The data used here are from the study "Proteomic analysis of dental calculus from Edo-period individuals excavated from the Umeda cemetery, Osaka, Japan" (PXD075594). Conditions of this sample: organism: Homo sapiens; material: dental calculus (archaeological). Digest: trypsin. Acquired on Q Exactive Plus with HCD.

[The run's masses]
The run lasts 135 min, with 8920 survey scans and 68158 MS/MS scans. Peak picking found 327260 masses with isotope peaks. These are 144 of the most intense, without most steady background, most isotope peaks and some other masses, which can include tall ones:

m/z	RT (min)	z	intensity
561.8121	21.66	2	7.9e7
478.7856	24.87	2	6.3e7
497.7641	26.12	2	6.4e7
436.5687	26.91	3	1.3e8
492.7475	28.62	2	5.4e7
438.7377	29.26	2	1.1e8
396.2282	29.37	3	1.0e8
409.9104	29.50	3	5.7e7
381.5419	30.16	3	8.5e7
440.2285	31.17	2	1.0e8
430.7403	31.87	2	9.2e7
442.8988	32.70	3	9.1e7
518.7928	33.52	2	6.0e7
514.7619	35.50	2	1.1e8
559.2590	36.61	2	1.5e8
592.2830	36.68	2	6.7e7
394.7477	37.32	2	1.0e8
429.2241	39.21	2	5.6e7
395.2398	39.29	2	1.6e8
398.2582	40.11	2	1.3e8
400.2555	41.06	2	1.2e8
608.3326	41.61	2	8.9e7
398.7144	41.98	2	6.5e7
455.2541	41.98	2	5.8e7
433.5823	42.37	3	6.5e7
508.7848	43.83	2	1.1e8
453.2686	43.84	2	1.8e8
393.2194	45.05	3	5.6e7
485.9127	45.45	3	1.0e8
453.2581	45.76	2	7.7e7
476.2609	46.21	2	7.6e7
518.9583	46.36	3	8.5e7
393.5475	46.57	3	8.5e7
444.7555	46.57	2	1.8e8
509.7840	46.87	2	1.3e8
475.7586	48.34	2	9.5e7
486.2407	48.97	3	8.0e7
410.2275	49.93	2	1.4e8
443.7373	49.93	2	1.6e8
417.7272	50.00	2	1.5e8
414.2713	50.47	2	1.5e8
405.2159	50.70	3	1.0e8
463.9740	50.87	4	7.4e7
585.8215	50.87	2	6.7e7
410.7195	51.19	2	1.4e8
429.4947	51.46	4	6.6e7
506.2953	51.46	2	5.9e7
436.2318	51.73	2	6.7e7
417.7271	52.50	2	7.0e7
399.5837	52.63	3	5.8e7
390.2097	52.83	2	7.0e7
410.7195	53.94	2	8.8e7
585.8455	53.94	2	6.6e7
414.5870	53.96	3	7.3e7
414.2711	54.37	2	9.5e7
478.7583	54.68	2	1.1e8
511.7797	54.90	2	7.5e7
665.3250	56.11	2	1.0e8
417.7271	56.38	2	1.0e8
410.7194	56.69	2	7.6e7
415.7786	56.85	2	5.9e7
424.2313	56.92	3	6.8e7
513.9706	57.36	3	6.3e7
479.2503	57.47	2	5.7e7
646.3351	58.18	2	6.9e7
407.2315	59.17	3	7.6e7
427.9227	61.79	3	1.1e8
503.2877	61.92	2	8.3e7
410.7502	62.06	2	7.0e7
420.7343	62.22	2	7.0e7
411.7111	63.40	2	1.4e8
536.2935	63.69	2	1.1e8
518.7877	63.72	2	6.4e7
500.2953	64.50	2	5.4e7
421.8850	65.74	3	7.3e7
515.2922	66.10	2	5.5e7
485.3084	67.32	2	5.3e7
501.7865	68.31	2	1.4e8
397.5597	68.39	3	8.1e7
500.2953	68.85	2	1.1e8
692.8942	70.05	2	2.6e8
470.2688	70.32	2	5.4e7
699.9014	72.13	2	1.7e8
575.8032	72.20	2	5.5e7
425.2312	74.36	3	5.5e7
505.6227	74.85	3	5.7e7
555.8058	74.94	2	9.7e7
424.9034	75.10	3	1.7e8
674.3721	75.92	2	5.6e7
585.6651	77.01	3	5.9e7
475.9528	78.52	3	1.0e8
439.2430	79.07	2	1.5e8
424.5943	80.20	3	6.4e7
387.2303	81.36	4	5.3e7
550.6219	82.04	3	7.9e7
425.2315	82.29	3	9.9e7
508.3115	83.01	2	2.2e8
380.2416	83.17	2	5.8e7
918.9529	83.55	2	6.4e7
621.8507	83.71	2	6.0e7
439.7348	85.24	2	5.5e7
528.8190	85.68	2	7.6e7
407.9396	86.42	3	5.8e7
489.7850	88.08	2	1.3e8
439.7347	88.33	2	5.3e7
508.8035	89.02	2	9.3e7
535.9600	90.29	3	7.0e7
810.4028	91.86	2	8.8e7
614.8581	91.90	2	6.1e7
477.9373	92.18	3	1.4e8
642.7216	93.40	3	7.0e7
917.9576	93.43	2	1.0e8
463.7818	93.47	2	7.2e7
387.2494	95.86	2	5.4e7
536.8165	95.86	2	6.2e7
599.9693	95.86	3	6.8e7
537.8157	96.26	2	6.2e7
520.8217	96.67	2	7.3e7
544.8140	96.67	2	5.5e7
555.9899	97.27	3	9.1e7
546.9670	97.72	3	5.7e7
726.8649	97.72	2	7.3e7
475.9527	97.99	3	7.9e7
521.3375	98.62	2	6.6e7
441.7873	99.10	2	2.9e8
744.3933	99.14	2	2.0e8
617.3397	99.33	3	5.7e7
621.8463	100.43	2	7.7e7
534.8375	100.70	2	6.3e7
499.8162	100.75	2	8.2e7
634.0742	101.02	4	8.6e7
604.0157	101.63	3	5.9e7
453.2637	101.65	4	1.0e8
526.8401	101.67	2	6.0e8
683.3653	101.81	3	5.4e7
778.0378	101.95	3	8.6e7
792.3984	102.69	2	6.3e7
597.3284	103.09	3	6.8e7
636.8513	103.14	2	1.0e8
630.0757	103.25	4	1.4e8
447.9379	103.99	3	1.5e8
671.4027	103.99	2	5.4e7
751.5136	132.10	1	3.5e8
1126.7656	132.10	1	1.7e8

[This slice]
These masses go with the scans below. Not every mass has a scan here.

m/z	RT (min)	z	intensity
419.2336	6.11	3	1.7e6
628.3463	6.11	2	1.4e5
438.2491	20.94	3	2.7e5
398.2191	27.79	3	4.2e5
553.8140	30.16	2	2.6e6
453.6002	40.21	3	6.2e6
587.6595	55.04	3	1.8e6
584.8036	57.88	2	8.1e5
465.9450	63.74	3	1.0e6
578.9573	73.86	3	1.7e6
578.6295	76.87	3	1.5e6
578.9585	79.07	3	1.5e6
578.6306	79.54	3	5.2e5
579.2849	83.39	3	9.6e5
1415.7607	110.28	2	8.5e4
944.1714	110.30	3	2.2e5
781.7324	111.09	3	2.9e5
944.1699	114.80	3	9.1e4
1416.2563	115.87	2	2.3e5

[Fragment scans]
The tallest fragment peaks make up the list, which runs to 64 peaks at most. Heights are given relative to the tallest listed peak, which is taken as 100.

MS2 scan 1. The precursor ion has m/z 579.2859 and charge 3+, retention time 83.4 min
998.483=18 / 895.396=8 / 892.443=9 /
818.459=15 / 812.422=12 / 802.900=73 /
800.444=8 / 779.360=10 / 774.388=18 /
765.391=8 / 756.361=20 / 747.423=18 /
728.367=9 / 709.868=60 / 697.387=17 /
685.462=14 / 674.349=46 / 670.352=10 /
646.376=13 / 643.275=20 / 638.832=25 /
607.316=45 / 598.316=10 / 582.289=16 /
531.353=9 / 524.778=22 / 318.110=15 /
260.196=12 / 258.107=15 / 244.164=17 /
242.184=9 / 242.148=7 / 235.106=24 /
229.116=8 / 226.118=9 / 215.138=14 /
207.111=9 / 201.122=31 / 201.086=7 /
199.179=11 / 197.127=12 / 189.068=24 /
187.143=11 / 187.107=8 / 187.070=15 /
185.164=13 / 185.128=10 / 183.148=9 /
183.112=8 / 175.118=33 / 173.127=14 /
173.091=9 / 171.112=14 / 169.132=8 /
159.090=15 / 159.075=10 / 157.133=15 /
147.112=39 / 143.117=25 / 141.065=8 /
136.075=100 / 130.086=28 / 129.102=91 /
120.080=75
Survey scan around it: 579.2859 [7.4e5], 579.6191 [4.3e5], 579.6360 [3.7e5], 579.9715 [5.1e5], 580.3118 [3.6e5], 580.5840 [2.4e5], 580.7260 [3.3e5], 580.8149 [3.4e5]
Best hit: MGQ[+0.9840]AALDRLGN[+0.9840]GEFVR
ID confidence: 99%
Also possible: none
Fragment matches: 120.080 is imm F, 802.900 is y15++, 709.868 is y13++, 674.349 is y12++, 607.316 is y5, 175.118 is y1, 638.832 is y11++, 189.068 is b2, 524.778 is y9++, 774.388 is y14++, 582.289 is y10++, 318.110 is b3, 258.107 is int. GQ[+0.9840]A, 779.360 is y7, 892.443 is y8, 765.391 is y14-H2O++

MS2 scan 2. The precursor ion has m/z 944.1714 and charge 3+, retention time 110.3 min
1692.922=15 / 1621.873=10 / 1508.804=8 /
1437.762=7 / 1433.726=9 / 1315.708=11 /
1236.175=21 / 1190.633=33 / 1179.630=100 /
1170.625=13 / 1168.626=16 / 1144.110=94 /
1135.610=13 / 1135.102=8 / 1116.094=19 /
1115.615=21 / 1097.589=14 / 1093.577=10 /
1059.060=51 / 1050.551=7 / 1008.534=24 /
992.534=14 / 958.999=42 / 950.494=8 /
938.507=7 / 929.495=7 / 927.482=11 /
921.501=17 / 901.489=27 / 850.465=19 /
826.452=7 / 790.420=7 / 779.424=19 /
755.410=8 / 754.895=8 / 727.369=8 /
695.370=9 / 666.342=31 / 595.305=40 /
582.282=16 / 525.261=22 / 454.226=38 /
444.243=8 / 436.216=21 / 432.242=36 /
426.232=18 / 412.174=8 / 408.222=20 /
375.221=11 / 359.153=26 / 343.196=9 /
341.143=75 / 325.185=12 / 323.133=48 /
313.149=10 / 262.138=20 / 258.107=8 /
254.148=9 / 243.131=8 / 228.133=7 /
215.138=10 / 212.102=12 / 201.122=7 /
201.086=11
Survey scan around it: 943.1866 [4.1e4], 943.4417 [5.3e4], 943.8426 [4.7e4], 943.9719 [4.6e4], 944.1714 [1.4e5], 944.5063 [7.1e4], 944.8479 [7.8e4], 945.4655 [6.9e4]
Best hit: EAGTIAGLTVDRIVNEPTAAALAYGLDK at M+1
ID confidence: 99%
Also possible: none
Fragment matches: 1179.630 is y23++, 1144.110 is y22++, 341.143 is b4-H2O, 1059.060 is y20++, 958.999 is y18++, 595.305 is y5, 454.226 is b5-H2O, 432.242 is y4, 1190.633 is y12, 666.342 is y6, 901.489 is y17++, 359.153 is b4, 1008.534 is y19++, 525.261 is b6-H2O, 1236.175 is y24++, 262.138 is y2, 779.424 is y7, 850.465 is y8, 921.501 is y9, 582.282 is b7-H2O, 992.534 is y10, 1170.625 is y23-H2O++, 1135.610 is y22-H2O++ iso1, 201.086 is b2, 375.221 is y3, 1093.577 is y11, 215.138 is int. TI, 343.196 is int. AGTI, 1433.726 is y14, 695.370 is b8-H2O, 258.107 is b3, 1135.102 is y22-H2O++, 950.494 is y18-NH3++, 1050.551 is y20-NH3++, 201.122 is int. TV

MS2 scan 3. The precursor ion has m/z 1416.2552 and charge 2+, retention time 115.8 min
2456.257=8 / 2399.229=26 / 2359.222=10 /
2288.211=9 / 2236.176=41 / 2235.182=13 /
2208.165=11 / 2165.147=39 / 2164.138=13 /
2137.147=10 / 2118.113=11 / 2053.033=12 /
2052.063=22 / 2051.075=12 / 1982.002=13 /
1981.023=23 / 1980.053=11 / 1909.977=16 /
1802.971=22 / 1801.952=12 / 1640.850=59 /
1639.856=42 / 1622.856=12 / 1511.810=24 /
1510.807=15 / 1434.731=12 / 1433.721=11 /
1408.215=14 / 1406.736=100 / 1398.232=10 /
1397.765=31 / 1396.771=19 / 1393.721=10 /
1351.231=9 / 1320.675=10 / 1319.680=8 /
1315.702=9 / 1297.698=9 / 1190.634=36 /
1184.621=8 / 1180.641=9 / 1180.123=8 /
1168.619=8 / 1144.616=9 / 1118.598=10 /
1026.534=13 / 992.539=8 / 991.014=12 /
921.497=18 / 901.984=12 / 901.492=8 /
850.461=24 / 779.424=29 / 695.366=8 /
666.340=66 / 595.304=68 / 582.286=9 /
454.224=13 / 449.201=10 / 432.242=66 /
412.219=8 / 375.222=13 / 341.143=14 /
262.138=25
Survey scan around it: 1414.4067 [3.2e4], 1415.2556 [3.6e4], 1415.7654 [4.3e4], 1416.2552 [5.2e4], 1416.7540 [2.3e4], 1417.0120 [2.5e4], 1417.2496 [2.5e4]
Best hit: EAGTIAGLTVDRIVN[+0.9840]EPTAAALAYGLDK at M+1
ID confidence: 90%
Also possible: none
Fragment matches: 1406.736 is parent-H2O++, 595.304 is y5, 432.242 is y4, 666.340 is y6, 1640.850 is b16, 2236.176 is b23, 2165.147 is b22, 1190.634 is y12, 1397.765 is b14 iso1, 779.424 is y7, 2399.229 is b24, 262.138 is y2, 1511.810 is b15, 850.461 is y8, 1981.023 is b20, 2052.063 is b21, 1802.971 is y17, 1396.771 is b14, 921.497 is y9, 1909.977 is b19, 341.143 is b4-H2O, 1026.534 is b21++, 454.224 is b5-H2O, 375.222 is y3, 901.984 is y17++, 1622.856 is b16-H2O, 1434.731 is y14, 991.014 is b20++, 2118.113 is y20, 449.201 is int. YGLD, 2137.147 is a22, 1320.675 is y13 iso1, 2359.222 is y23, 1118.598 is b23++, 1315.702 is y26++, 582.286 is b7-H2O, 1297.698 is b13, 1351.231 is y27++, 1144.616 is y22++, 2288.211 is y22, 992.539 is y10, 1319.680 is y13, 2456.257 is b25, 1184.621 is b12, 412.219 is int. PTAAA, 695.366 is b8-H2O, 1180.123 is y23++

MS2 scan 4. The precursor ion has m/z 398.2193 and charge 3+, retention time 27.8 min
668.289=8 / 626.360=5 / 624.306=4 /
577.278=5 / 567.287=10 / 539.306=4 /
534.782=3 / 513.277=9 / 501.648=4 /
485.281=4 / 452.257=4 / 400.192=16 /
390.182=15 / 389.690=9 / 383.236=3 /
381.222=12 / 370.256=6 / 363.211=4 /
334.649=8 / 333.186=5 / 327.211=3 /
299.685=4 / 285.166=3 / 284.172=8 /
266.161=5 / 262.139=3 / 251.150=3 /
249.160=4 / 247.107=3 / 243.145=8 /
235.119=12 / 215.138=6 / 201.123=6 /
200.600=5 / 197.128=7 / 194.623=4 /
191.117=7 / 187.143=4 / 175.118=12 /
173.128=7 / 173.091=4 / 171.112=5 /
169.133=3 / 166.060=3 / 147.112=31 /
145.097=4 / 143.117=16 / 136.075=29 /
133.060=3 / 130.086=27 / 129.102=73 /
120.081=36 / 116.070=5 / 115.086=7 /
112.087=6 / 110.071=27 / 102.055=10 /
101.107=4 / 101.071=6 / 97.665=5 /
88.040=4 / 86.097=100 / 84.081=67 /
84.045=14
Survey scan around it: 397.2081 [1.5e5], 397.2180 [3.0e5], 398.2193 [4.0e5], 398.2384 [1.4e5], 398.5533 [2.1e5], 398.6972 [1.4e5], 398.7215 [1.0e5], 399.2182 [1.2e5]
Best hit: DQRILDAPHK
ID confidence: 99%
Also possible: none
Fragment matches: 86.097 is imm L/I, 129.102 is y1-H2O, 84.081 is imm K-NH3, 147.112 is y1, 130.086 is y1-NH3, 110.071 is imm H, 400.192 is b3, 84.045 is imm Q-NH3, 381.222 is y3, 567.287 is y5, 513.277 is b4, 284.172 is y2, 191.117 is y3++, 101.071 is imm Q, 112.087 is imm R-NH3, 266.161 is y2-H2O, 626.360 is b5, 200.600 is b3++, 101.107 is imm K, 88.040 is a1, 539.306 is y9++, 363.211 is y3-H2O, 485.281 is a4, 452.257 is y4

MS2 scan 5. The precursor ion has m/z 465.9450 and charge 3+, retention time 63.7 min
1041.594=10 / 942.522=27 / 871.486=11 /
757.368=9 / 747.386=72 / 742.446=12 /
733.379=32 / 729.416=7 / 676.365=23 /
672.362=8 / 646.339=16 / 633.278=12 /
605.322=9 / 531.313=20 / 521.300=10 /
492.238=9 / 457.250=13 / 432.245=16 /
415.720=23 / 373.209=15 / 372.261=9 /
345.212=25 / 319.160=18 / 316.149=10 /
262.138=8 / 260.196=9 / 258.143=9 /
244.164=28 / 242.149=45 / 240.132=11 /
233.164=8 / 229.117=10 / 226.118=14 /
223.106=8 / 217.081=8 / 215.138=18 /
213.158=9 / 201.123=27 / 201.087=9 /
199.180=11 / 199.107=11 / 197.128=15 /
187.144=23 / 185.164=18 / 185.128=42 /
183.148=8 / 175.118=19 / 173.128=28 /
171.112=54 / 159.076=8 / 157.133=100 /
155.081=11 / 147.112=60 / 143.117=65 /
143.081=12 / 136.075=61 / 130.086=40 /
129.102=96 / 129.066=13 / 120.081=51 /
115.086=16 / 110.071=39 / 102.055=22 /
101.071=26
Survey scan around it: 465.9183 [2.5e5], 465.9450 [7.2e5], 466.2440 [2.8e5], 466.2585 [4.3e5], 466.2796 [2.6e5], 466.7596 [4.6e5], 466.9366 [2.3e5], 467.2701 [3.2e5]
Best hit: IGAIVAEELQKPK
ID confidence: 99%
Also possible: none
Fragment matches: 129.102 is y1-H2O, 143.117 is a2, 147.112 is y1, 171.112 is b2, 242.149 is b3, 130.086 is y1-NH3, 244.164 is y2, 942.522 is y8, 101.071 is imm Q, 102.055 is imm E, 742.446 is y6, 871.486 is y7, 521.300 is y9++, 1041.594 is y9, 372.261 is y3

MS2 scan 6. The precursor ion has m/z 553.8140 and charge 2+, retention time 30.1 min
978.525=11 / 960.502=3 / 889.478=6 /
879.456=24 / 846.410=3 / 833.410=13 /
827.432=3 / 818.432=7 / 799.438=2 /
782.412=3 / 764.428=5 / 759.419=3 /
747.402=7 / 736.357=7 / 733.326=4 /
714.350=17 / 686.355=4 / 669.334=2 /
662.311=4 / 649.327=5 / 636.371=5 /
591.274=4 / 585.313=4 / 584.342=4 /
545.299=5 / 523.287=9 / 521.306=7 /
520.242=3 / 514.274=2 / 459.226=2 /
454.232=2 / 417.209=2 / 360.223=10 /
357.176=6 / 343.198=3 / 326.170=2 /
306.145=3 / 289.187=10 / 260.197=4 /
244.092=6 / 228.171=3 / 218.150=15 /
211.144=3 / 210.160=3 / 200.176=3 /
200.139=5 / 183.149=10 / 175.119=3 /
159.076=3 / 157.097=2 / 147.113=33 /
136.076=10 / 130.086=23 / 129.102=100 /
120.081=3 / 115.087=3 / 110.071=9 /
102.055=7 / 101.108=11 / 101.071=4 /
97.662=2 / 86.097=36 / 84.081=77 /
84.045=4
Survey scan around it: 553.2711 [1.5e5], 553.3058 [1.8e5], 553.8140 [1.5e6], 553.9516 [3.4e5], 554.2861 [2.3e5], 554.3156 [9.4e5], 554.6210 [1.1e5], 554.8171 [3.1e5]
Best hit: KVNELYAAAK
ID confidence: 99%
Also possible: none
Fragment matches: 129.102 is y1-H2O, 84.081 is imm K-NH3, 86.097 is imm L/I, 147.113 is y1, 879.456 is y8, 130.086 is y1-NH3, 218.150 is y2, 978.525 is y9, 101.108 is a1, 360.223 is y4, 289.187 is y3, 136.076 is imm Y, 523.287 is y5, 102.055 is imm E, 747.402 is b6, 818.432 is b7, 357.176 is int. NEL, 244.092 is int. NE, 889.478 is b8, 545.299 is parent-NH3++, 636.371 is y6, 200.139 is y2-H2O, 84.045 is imm E-H2O, 584.342 is b5, 228.171 is b2, 211.144 is b2-NH3, 343.198 is y4-NH3, 210.160 is b2-H2O, 200.176 is a2, 306.145 is int. YAA, 520.242 is int. NELY, 454.232 is b4-NH3

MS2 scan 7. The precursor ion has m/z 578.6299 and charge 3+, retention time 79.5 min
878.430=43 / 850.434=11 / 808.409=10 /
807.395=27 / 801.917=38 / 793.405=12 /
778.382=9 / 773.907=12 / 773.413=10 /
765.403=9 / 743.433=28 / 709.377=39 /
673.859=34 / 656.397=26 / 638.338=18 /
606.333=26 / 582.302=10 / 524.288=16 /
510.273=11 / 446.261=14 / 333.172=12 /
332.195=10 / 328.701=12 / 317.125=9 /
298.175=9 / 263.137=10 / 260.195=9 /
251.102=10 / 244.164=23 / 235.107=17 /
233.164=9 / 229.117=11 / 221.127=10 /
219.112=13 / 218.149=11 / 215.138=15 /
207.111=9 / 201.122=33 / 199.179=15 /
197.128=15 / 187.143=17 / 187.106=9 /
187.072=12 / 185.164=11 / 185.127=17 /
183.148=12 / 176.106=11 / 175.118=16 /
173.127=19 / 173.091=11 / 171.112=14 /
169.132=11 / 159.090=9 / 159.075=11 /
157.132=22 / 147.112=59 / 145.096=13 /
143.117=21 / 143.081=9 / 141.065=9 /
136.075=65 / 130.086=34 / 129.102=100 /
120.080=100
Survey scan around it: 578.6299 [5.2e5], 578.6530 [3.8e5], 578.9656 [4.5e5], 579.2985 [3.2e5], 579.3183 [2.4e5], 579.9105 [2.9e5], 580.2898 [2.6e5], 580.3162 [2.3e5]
Against scan 1, the neutral mass is about 1.97 Da lighter. Recurring here: that scan's y1. Shifted by that mass, divided by the ion's charge: that scan's y14++ to 773.413, y15++ to 801.917.
Best hit: MGQAALDRLGNGEFVR
ID confidence: 99%
Also possible: none
Fragment matches: 120.080 is imm F, 709.377 is y13++, 801.917 is y15++, 673.859 is y12++, 638.338 is y11++, 175.118 is y1, 524.288 is y9++, 793.405 is y15-NH3++, 773.413 is y14++, 317.125 is b3, 778.382 is y7

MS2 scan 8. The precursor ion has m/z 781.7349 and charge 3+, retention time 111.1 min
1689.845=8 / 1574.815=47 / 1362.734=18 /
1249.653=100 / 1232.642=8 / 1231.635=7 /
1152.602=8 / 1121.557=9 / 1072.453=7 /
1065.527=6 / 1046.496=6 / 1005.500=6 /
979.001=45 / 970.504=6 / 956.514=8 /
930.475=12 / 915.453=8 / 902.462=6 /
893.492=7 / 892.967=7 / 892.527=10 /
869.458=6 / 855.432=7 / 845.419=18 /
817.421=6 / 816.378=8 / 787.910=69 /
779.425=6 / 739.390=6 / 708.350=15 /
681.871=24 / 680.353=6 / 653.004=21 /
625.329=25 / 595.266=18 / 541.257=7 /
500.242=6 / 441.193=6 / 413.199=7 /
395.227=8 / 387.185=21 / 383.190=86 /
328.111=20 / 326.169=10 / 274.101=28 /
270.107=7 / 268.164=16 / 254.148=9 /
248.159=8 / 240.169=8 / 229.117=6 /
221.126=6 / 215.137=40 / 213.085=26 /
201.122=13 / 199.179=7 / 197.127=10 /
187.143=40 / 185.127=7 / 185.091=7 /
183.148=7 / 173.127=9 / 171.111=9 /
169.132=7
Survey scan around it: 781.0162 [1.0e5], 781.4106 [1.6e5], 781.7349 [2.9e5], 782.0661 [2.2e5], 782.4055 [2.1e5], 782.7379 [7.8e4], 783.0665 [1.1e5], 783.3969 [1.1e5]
Best hit: ITGDPGIDPDIPMELRVEFTK
ID confidence: 99%
Also possible: none
Fragment matches: 1249.653 is y10, 383.190 is int. DPGI, 787.910 is y13++, 1574.815 is y13, 979.001 is y17++, 215.137 is b2, 187.143 is a2, 274.101 is int. TGD, 213.085 is int. DP, 625.329 is y10++, 681.871 is y11++, 387.185 is b4, 328.111 is int. DPD, 1362.734 is y11, 845.419 is y14++, 595.266 is int. PGIDPD, 268.164 is int. PGI, 201.122 is int. ID-CO, 930.475 is y16++, 326.169 is int. IDP, 892.527 is y7, 197.127 is b2-H2O, 254.148 is b3-H2O, 171.111 is int. GI, 1689.845 is y14, 395.227 is y3, 1232.642 is y10-H2O iso1, 248.159 is y2, 1152.602 is y9, 541.257 is b6, 1231.635 is y10-H2O, 185.091 is int. DP-CO, 892.967 is y15-H2O++, 270.107 is int. GDP, 441.193 is int. IDPD, 739.390 is y12++, 229.117 is int. ID

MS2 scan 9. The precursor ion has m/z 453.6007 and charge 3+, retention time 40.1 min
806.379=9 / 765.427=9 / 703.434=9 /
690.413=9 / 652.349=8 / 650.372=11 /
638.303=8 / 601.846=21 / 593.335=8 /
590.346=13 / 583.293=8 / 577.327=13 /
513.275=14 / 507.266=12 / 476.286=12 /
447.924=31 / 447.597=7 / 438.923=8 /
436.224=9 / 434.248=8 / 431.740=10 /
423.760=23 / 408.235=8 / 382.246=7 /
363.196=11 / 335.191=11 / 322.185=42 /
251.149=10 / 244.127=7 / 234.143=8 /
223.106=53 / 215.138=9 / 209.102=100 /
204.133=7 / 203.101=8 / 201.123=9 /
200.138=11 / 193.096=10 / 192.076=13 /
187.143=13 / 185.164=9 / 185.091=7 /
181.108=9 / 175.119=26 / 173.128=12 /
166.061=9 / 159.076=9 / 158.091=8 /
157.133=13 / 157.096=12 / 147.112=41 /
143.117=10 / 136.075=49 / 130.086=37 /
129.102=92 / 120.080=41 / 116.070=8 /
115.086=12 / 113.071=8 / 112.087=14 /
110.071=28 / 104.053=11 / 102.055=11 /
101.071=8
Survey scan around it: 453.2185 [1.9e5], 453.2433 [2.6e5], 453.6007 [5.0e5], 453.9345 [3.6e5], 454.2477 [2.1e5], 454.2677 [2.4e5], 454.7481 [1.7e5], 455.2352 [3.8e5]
Best hit: RQLDRLTLTSR
ID confidence: 98%
Also possible: none
Fragment matches: 447.924 is parent-NH3+++, 175.119 is y1, 423.760 is y7++, 601.846 is y10++, 112.087 is imm R-NH3, 513.275 is b4, 577.327 is y5, 476.286 is y4, 335.191 is b5++, 363.196 is y3, 690.413 is y6, 765.427 is b6-NH3, 158.091 is y1-NH3, 101.071 is imm Q, 593.335 is y10-NH3++, 652.349 is b5-NH3, 447.597 is parent-H2O+++

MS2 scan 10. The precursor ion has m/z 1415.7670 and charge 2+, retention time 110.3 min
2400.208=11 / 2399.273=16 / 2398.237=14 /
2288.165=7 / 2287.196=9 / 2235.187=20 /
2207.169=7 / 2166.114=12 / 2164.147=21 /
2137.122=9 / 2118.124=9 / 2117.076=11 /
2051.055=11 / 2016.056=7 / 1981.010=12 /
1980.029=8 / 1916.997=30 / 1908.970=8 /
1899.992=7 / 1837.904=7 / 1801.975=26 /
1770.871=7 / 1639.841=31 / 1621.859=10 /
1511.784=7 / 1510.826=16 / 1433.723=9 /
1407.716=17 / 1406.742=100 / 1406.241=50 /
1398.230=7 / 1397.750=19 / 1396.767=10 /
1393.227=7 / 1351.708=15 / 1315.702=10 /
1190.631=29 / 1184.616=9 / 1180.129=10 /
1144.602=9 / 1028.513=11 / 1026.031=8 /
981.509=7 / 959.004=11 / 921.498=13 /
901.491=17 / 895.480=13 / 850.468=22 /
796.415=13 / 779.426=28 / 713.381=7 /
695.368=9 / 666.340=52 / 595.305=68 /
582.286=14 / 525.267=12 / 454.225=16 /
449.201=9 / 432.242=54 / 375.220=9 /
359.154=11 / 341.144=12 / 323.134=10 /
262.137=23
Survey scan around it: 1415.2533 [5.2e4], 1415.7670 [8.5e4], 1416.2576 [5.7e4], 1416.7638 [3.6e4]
Best hit: EAGTIAGLTVDRIVNEPTAAALAYGLDK at M+1
ID confidence: 90%
Also possible: none
Fragment matches: 1406.742 is parent-NH3++, 595.305 is y5, 432.242 is y4, 666.340 is y6, 1406.241 is parent-H2O++, 1639.841 is b16, 1916.997 is y18, 1190.631 is y12, 779.426 is y7, 1801.975 is y17, 262.137 is y2, 850.468 is y8, 2164.147 is b22, 2235.187 is b23, 901.491 is y17++, 1510.826 is b15, 454.225 is b5-H2O, 2398.237 is b24, 582.286 is b7-H2O, 921.498 is y9, 796.415 is b9-H2O, 895.480 is b10-H2O, 525.267 is b6-H2O, 341.144 is b4-H2O, 359.154 is b4, 959.004 is y18++, 1028.513 is b11, 2117.076 is y20, 2051.055 is b21, 1621.859 is b16-H2O, 1396.767 is b14, 1184.616 is b12, 375.220 is y3, 695.368 is b8-H2O, 2287.196 is y22, 1433.723 is y14, 449.201 is int. YGLD, 1908.970 is b19, 1026.031 is b21++, 1980.029 is b20, 1899.992 is y18-NH3, 981.509 is b20-H2O++, 713.381 is b8, 2016.056 is y19

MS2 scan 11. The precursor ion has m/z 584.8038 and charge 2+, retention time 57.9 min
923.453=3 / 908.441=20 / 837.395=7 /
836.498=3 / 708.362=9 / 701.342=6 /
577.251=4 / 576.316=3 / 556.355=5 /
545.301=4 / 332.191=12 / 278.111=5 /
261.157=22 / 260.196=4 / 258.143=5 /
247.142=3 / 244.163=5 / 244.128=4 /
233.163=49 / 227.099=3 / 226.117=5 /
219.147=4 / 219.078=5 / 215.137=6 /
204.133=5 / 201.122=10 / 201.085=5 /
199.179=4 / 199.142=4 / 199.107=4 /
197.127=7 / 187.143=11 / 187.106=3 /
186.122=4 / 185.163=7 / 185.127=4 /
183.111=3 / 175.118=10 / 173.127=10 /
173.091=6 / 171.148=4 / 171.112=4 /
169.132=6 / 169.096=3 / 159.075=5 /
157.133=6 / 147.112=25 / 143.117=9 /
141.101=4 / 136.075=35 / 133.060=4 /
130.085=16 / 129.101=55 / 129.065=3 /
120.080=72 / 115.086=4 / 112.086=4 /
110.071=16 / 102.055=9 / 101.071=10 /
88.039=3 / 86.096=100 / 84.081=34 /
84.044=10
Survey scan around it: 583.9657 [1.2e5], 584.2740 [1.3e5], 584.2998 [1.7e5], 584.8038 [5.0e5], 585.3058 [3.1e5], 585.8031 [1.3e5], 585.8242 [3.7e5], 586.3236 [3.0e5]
Best hit: FLAEYNVANK
ID confidence: 99%
Also possible: none
Fragment matches: 86.096 is imm L/I, 120.080 is imm F, 129.101 is y1-H2O, 233.163 is a2, 136.075 is imm Y, 84.081 is imm K-NH3, 147.112 is y1, 261.157 is b2, 908.441 is b8, 130.085 is y1-NH3, 332.191 is b3, 84.044 is imm E-H2O, 708.362 is y6, 102.055 is imm E, 143.117 is int. VA-CO, 837.395 is y7, 173.091 is int. AE-CO, 157.133 is int. LA-CO, 201.085 is int. AE, 278.111 is int. YN, 185.127 is int. LA, 244.128 is y2-NH3, 545.301 is y5, 171.112 is int. VA

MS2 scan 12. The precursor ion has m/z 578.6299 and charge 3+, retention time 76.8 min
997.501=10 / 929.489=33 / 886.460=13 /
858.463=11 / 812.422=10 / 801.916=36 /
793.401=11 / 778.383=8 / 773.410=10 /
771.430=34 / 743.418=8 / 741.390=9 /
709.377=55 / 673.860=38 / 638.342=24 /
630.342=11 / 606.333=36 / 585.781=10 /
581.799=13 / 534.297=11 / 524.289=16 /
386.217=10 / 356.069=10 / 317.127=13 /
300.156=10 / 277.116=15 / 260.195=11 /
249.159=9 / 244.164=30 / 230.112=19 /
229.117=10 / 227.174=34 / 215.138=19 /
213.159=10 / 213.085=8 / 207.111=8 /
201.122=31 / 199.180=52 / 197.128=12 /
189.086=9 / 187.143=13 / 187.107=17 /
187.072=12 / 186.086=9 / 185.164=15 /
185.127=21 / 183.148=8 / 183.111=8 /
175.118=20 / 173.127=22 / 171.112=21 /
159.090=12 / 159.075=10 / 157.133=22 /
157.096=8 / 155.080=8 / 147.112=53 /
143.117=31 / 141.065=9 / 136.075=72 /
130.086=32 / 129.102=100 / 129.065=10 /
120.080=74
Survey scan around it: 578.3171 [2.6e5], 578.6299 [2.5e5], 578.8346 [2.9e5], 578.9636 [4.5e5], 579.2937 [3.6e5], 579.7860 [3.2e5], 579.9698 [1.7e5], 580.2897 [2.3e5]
Same precursor as scan 7, but 3 min earlier. Recurring here: scan 7's y1, y7, y9++, y11++, y12++, y13++, y14++ and y15++.
Best hit: MGQAALDRLGNGEFVR
ID confidence: 99%
Also possible: none
Fragment matches: 120.080 is imm F, 709.377 is y13++, 673.860 is y12++, 801.916 is y15++, 638.342 is y11++, 175.118 is y1, 524.289 is y9++, 317.127 is b3, 581.799 is y10++, 793.401 is y15-NH3++, 300.156 is int. ALD, 773.410 is y14++, 778.383 is y7

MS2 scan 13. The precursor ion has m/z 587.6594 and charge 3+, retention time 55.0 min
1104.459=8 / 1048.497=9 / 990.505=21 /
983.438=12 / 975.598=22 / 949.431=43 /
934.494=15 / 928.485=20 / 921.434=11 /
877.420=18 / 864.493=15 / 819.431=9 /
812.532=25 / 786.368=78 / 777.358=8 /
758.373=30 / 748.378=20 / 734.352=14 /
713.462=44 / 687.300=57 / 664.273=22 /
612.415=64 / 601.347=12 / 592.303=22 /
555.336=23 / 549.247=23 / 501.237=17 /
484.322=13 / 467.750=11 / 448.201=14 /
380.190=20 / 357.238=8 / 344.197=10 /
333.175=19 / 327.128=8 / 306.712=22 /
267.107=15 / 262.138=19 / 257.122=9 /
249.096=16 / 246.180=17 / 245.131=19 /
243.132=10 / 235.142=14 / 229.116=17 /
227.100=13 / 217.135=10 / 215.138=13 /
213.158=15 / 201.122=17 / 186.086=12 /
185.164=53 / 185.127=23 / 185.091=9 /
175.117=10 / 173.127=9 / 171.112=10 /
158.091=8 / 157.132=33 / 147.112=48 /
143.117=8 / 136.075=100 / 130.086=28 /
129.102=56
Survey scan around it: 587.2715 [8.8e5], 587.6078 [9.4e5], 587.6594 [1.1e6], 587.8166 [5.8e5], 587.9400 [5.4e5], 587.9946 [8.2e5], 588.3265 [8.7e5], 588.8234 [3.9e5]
Best hit: RASADEGVYVTPLVRK
ID confidence: 99%
Also possible: none
Fragment matches: 136.075 is imm Y, 786.368 is b8, 612.415 is y5, 687.300 is b7, 129.102 is y1-H2O, 185.164 is int. LV-CO, 147.112 is y1, 713.462 is y6, 949.431 is b9, 758.373 is a8, 130.086 is y1-NH3, 812.532 is y7, 306.712 is y5++, 975.598 is y8, 201.122 is int. VT, 501.237 is b5, 213.158 is int. LV, 921.434 is a9, 173.127 is int. VT-CO, 1048.497 is b10, 357.238 is y6++, 158.091 is b3++

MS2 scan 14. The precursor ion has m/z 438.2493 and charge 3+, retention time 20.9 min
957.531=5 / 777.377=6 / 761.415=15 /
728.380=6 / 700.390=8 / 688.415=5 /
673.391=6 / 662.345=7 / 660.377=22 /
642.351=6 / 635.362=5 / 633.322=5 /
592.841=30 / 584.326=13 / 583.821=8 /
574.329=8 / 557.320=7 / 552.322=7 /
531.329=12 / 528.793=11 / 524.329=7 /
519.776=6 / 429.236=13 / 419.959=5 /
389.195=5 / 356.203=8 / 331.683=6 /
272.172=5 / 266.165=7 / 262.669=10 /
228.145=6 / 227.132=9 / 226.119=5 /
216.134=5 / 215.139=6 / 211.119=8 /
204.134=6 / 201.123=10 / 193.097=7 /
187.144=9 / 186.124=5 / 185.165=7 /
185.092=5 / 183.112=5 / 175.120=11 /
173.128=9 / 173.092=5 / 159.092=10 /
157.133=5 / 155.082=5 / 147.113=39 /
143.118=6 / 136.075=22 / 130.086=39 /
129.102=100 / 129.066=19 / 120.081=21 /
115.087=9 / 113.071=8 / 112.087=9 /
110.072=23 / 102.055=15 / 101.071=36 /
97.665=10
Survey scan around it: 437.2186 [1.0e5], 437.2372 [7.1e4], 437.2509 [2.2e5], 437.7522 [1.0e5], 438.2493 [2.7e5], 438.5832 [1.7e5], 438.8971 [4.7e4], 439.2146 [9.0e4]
Best hit: GAARPVTELRDK
ID confidence: 99%
Also possible: none
Fragment matches: 129.102 is y1-H2O, 130.086 is y1-NH3, 147.113 is y1, 101.071 is a2, 592.841 is y10++, 660.377 is y5, 129.066 is b2, 761.415 is y6, 102.055 is imm E, 584.326 is y10-NH3++, 531.329 is y4, 227.132 is b5++, 112.087 is imm R-NH3, 583.821 is b11++, 356.203 is b4, 524.329 is a6, 552.322 is b6, 557.320 is y9++, 266.165 is y4++, 642.351 is y5-H2O, 635.362 is b7-H2O, 957.531 is y8

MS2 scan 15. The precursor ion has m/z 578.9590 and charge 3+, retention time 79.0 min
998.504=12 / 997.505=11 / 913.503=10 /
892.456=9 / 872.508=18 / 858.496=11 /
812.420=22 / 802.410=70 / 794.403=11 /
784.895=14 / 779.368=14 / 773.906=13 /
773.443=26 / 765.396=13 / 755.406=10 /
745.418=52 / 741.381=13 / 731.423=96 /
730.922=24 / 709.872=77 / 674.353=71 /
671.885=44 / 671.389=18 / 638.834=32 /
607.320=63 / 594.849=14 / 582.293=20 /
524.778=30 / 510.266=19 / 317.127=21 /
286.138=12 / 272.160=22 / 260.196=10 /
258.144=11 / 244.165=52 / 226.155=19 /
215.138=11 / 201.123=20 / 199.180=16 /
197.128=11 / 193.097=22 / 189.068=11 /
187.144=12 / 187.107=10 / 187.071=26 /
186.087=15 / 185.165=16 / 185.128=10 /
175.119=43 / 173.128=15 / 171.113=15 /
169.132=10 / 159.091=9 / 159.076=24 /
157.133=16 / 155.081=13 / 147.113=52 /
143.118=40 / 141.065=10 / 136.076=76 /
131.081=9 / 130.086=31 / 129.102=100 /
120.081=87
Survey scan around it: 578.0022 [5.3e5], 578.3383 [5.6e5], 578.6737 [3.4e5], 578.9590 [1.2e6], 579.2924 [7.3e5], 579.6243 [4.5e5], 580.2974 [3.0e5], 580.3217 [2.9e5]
Against scan 1, the neutral mass is about 0.98 Da lighter. Recurring here: that scan's y5, y7, y8, y9++, y10++, y11++, y12++ and y13++. Shifted by that mass, divided by the ion's charge: that scan's b3 to 317.127, y14++ to 773.906, y15++ to 802.410.
Best hit: MGQAALDRLGN[+0.9840]GEFVR
ID confidence: 98%
Also possible: none
Fragment matches: 120.081 is imm F, 709.872 is y13++, 674.353 is y12++, 802.410 is y15++, 607.320 is y5, 175.119 is y1, 638.834 is y11++, 524.778 is y9++, 317.127 is b3, 582.293 is y10++, 779.368 is y7, 773.906 is y14++, 286.138 is int. LGN[+0.9840], 189.068 is b2, 892.456 is y8

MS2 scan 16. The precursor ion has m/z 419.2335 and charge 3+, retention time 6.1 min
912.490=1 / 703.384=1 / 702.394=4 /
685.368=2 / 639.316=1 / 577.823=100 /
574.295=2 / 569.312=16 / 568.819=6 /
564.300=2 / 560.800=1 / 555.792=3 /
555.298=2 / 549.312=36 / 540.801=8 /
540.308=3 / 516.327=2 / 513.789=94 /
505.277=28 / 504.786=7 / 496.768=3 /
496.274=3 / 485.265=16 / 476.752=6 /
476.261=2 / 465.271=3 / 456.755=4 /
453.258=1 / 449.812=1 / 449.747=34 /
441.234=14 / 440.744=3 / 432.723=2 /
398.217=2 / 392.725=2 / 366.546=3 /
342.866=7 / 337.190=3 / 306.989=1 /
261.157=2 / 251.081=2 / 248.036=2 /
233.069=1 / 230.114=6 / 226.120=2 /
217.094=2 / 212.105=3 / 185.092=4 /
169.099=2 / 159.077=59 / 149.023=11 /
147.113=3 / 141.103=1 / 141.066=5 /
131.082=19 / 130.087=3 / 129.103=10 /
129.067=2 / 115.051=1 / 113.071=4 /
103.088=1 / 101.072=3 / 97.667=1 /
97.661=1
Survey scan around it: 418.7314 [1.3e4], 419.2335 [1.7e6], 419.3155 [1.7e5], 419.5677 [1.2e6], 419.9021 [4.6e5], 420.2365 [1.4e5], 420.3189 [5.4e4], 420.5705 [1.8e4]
Best hit: TGAPARGERVNK
ID confidence: 99%
Also possible: none
Fragment matches: 577.823 is y11++, 513.789 is y9++, 159.077 is b2, 549.312 is y10++, 505.277 is y9-NH3++, 131.082 is y2++, 569.312 is y11-NH3++, 129.103 is y1-H2O, 540.801 is y10-NH3++, 342.866 is y9+++, 504.786 is y9-H2O++, 230.114 is b3, 568.819 is y11-H2O++, 141.066 is b2-H2O, 456.755 is y8-NH3++, 702.394 is y6, 147.113 is y1, 465.271 is y8++, 130.087 is y1-NH3, 101.072 is int. GA-CO, 540.308 is y10-H2O++, 366.546 is y10+++, 212.105 is b3-H2O, 261.157 is y2, 555.298 is b11++, 226.120 is int. GAP, 169.099 is int. AP, 129.067 is int. GA, 516.327 is y4, 685.368 is y6-NH3, 141.103 is int. AP-CO

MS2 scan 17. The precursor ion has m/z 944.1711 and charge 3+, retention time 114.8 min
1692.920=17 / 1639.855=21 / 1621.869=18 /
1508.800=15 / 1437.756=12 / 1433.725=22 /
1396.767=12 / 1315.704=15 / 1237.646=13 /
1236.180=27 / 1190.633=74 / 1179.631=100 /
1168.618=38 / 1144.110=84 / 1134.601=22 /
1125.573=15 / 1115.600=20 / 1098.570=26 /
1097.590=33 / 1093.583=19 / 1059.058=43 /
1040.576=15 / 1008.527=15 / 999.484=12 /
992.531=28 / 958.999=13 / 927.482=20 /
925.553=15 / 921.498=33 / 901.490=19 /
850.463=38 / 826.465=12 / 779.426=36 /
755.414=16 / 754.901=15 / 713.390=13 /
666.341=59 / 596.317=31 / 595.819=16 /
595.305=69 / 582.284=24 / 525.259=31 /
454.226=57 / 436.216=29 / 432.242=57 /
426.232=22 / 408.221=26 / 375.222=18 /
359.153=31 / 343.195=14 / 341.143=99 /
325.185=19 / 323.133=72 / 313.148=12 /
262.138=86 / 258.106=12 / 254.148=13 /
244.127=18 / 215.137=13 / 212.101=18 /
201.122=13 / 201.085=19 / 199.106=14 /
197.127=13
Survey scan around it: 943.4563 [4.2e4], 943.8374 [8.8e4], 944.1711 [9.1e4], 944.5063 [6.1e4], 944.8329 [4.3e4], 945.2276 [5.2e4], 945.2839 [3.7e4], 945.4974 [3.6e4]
Best hit: EAGTIAGLTVDRIVNEPTAAALAYGLDK at M+1
ID confidence: 99%
Also possible: none
Fragment matches: 1179.631 is y23++, 341.143 is b4-H2O, 262.138 is y2, 1144.110 is y22++, 1190.633 is y12, 595.305 is y5, 666.341 is y6, 432.242 is y4, 454.226 is b5-H2O, 1059.058 is y20++, 850.463 is y8, 779.426 is y7, 921.498 is y9, 525.259 is b6-H2O, 359.153 is b4, 596.317 is y12++ iso1, 992.531 is y10, 1236.180 is y24++, 582.284 is b7-H2O, 1433.725 is y14, 1639.855 is b16, 1115.600 is y21++, 1093.583 is y11, 201.085 is b2, 901.490 is y17++, 244.127 is y2-H2O, 375.222 is y3, 595.819 is y12++, 1008.527 is y19++, 343.195 is int. AGTI, 199.106 is int. PT, 197.127 is int. TI-H2O, 958.999 is y18++, 215.137 is int. TI, 201.122 is int. TV, 258.106 is b3, 1396.767 is b14

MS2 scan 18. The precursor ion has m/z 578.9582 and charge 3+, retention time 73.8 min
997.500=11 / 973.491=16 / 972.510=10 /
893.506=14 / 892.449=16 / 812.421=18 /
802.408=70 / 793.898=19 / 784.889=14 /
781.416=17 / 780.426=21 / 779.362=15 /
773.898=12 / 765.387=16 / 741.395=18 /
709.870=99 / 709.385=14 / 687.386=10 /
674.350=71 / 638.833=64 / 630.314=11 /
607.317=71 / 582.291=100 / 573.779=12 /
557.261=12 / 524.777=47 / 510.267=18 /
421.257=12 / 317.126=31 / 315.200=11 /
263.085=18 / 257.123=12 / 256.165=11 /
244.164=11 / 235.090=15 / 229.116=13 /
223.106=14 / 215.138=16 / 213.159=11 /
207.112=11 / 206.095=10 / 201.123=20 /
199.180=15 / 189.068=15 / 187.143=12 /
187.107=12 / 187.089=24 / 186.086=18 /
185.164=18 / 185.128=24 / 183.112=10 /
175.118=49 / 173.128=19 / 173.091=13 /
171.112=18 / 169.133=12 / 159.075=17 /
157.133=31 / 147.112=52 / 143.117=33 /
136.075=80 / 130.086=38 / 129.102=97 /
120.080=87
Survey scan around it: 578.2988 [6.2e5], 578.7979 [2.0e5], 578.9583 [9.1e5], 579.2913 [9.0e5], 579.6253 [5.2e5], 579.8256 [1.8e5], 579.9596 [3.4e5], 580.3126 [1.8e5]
Same precursor as scan 15, but 5 min earlier. The peaks in common include scan 15's y8, y9++, y10++, y11++, y12++, y13++, y14++ and y15++.
Best hit: MGQAALDRLGN[+0.9840]GEFVR
ID confidence: 98%
Also possible: none
Fragment matches: 582.291 is y10++, 709.870 is y13++, 120.080 is imm F, 674.350 is y12++, 607.317 is y5, 802.408 is y15++, 638.833 is y11++, 175.118 is y1, 524.777 is y9++, 143.117 is int. LG-CO, 317.126 is b3, 157.133 is int. AL-CO, 185.128 is int. AL, 201.123 is int. LD-CO, 793.898 is y15-NH3++, 186.086 is int. GQ, 171.112 is int. LG, 765.387 is y14-NH3++, 892.449 is y8, 779.362 is y7, 189.068 is b2, 229.116 is int. LD, 773.898 is y14++, 573.779 is y10-NH3++, 257.123 is int. GQA, 421.257 is y3, 630.314 is y11-NH3++, 256.165 is int. AAL

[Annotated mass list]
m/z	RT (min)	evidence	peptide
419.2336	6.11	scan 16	TGAPARGERVNK
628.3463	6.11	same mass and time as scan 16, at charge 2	TGAPARGERVNK
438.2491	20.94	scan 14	GAARPVTELRDK
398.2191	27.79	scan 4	DQRILDAPHK
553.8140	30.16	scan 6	KVNELYAAAK
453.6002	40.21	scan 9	RQLDRLTLTSR
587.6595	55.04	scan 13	RASADEGVYVTPLVRK
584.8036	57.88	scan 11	FLAEYNVANK
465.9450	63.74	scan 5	IGAIVAEELQKPK
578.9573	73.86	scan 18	MGQAALDRLGN[+0.9840]GEFVR
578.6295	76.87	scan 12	MGQAALDRLGNGEFVR
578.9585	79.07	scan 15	MGQAALDRLGN[+0.9840]GEFVR
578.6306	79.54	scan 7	MGQAALDRLGNGEFVR
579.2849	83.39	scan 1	MGQ[+0.9840]AALDRLGN[+0.9840]GEFVR
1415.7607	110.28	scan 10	EAGTIAGLTVDRIVNEPTAAALAYGLDK at M+1
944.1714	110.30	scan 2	EAGTIAGLTVDRIVNEPTAAALAYGLDK at M+1
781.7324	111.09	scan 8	ITGDPGIDPDIPMELRVEFTK
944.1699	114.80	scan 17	EAGTIAGLTVDRIVNEPTAAALAYGLDK at M+1
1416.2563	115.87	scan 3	EAGTIAGLTVDRIVN[+0.9840]EPTAAALAYGLDK at M+1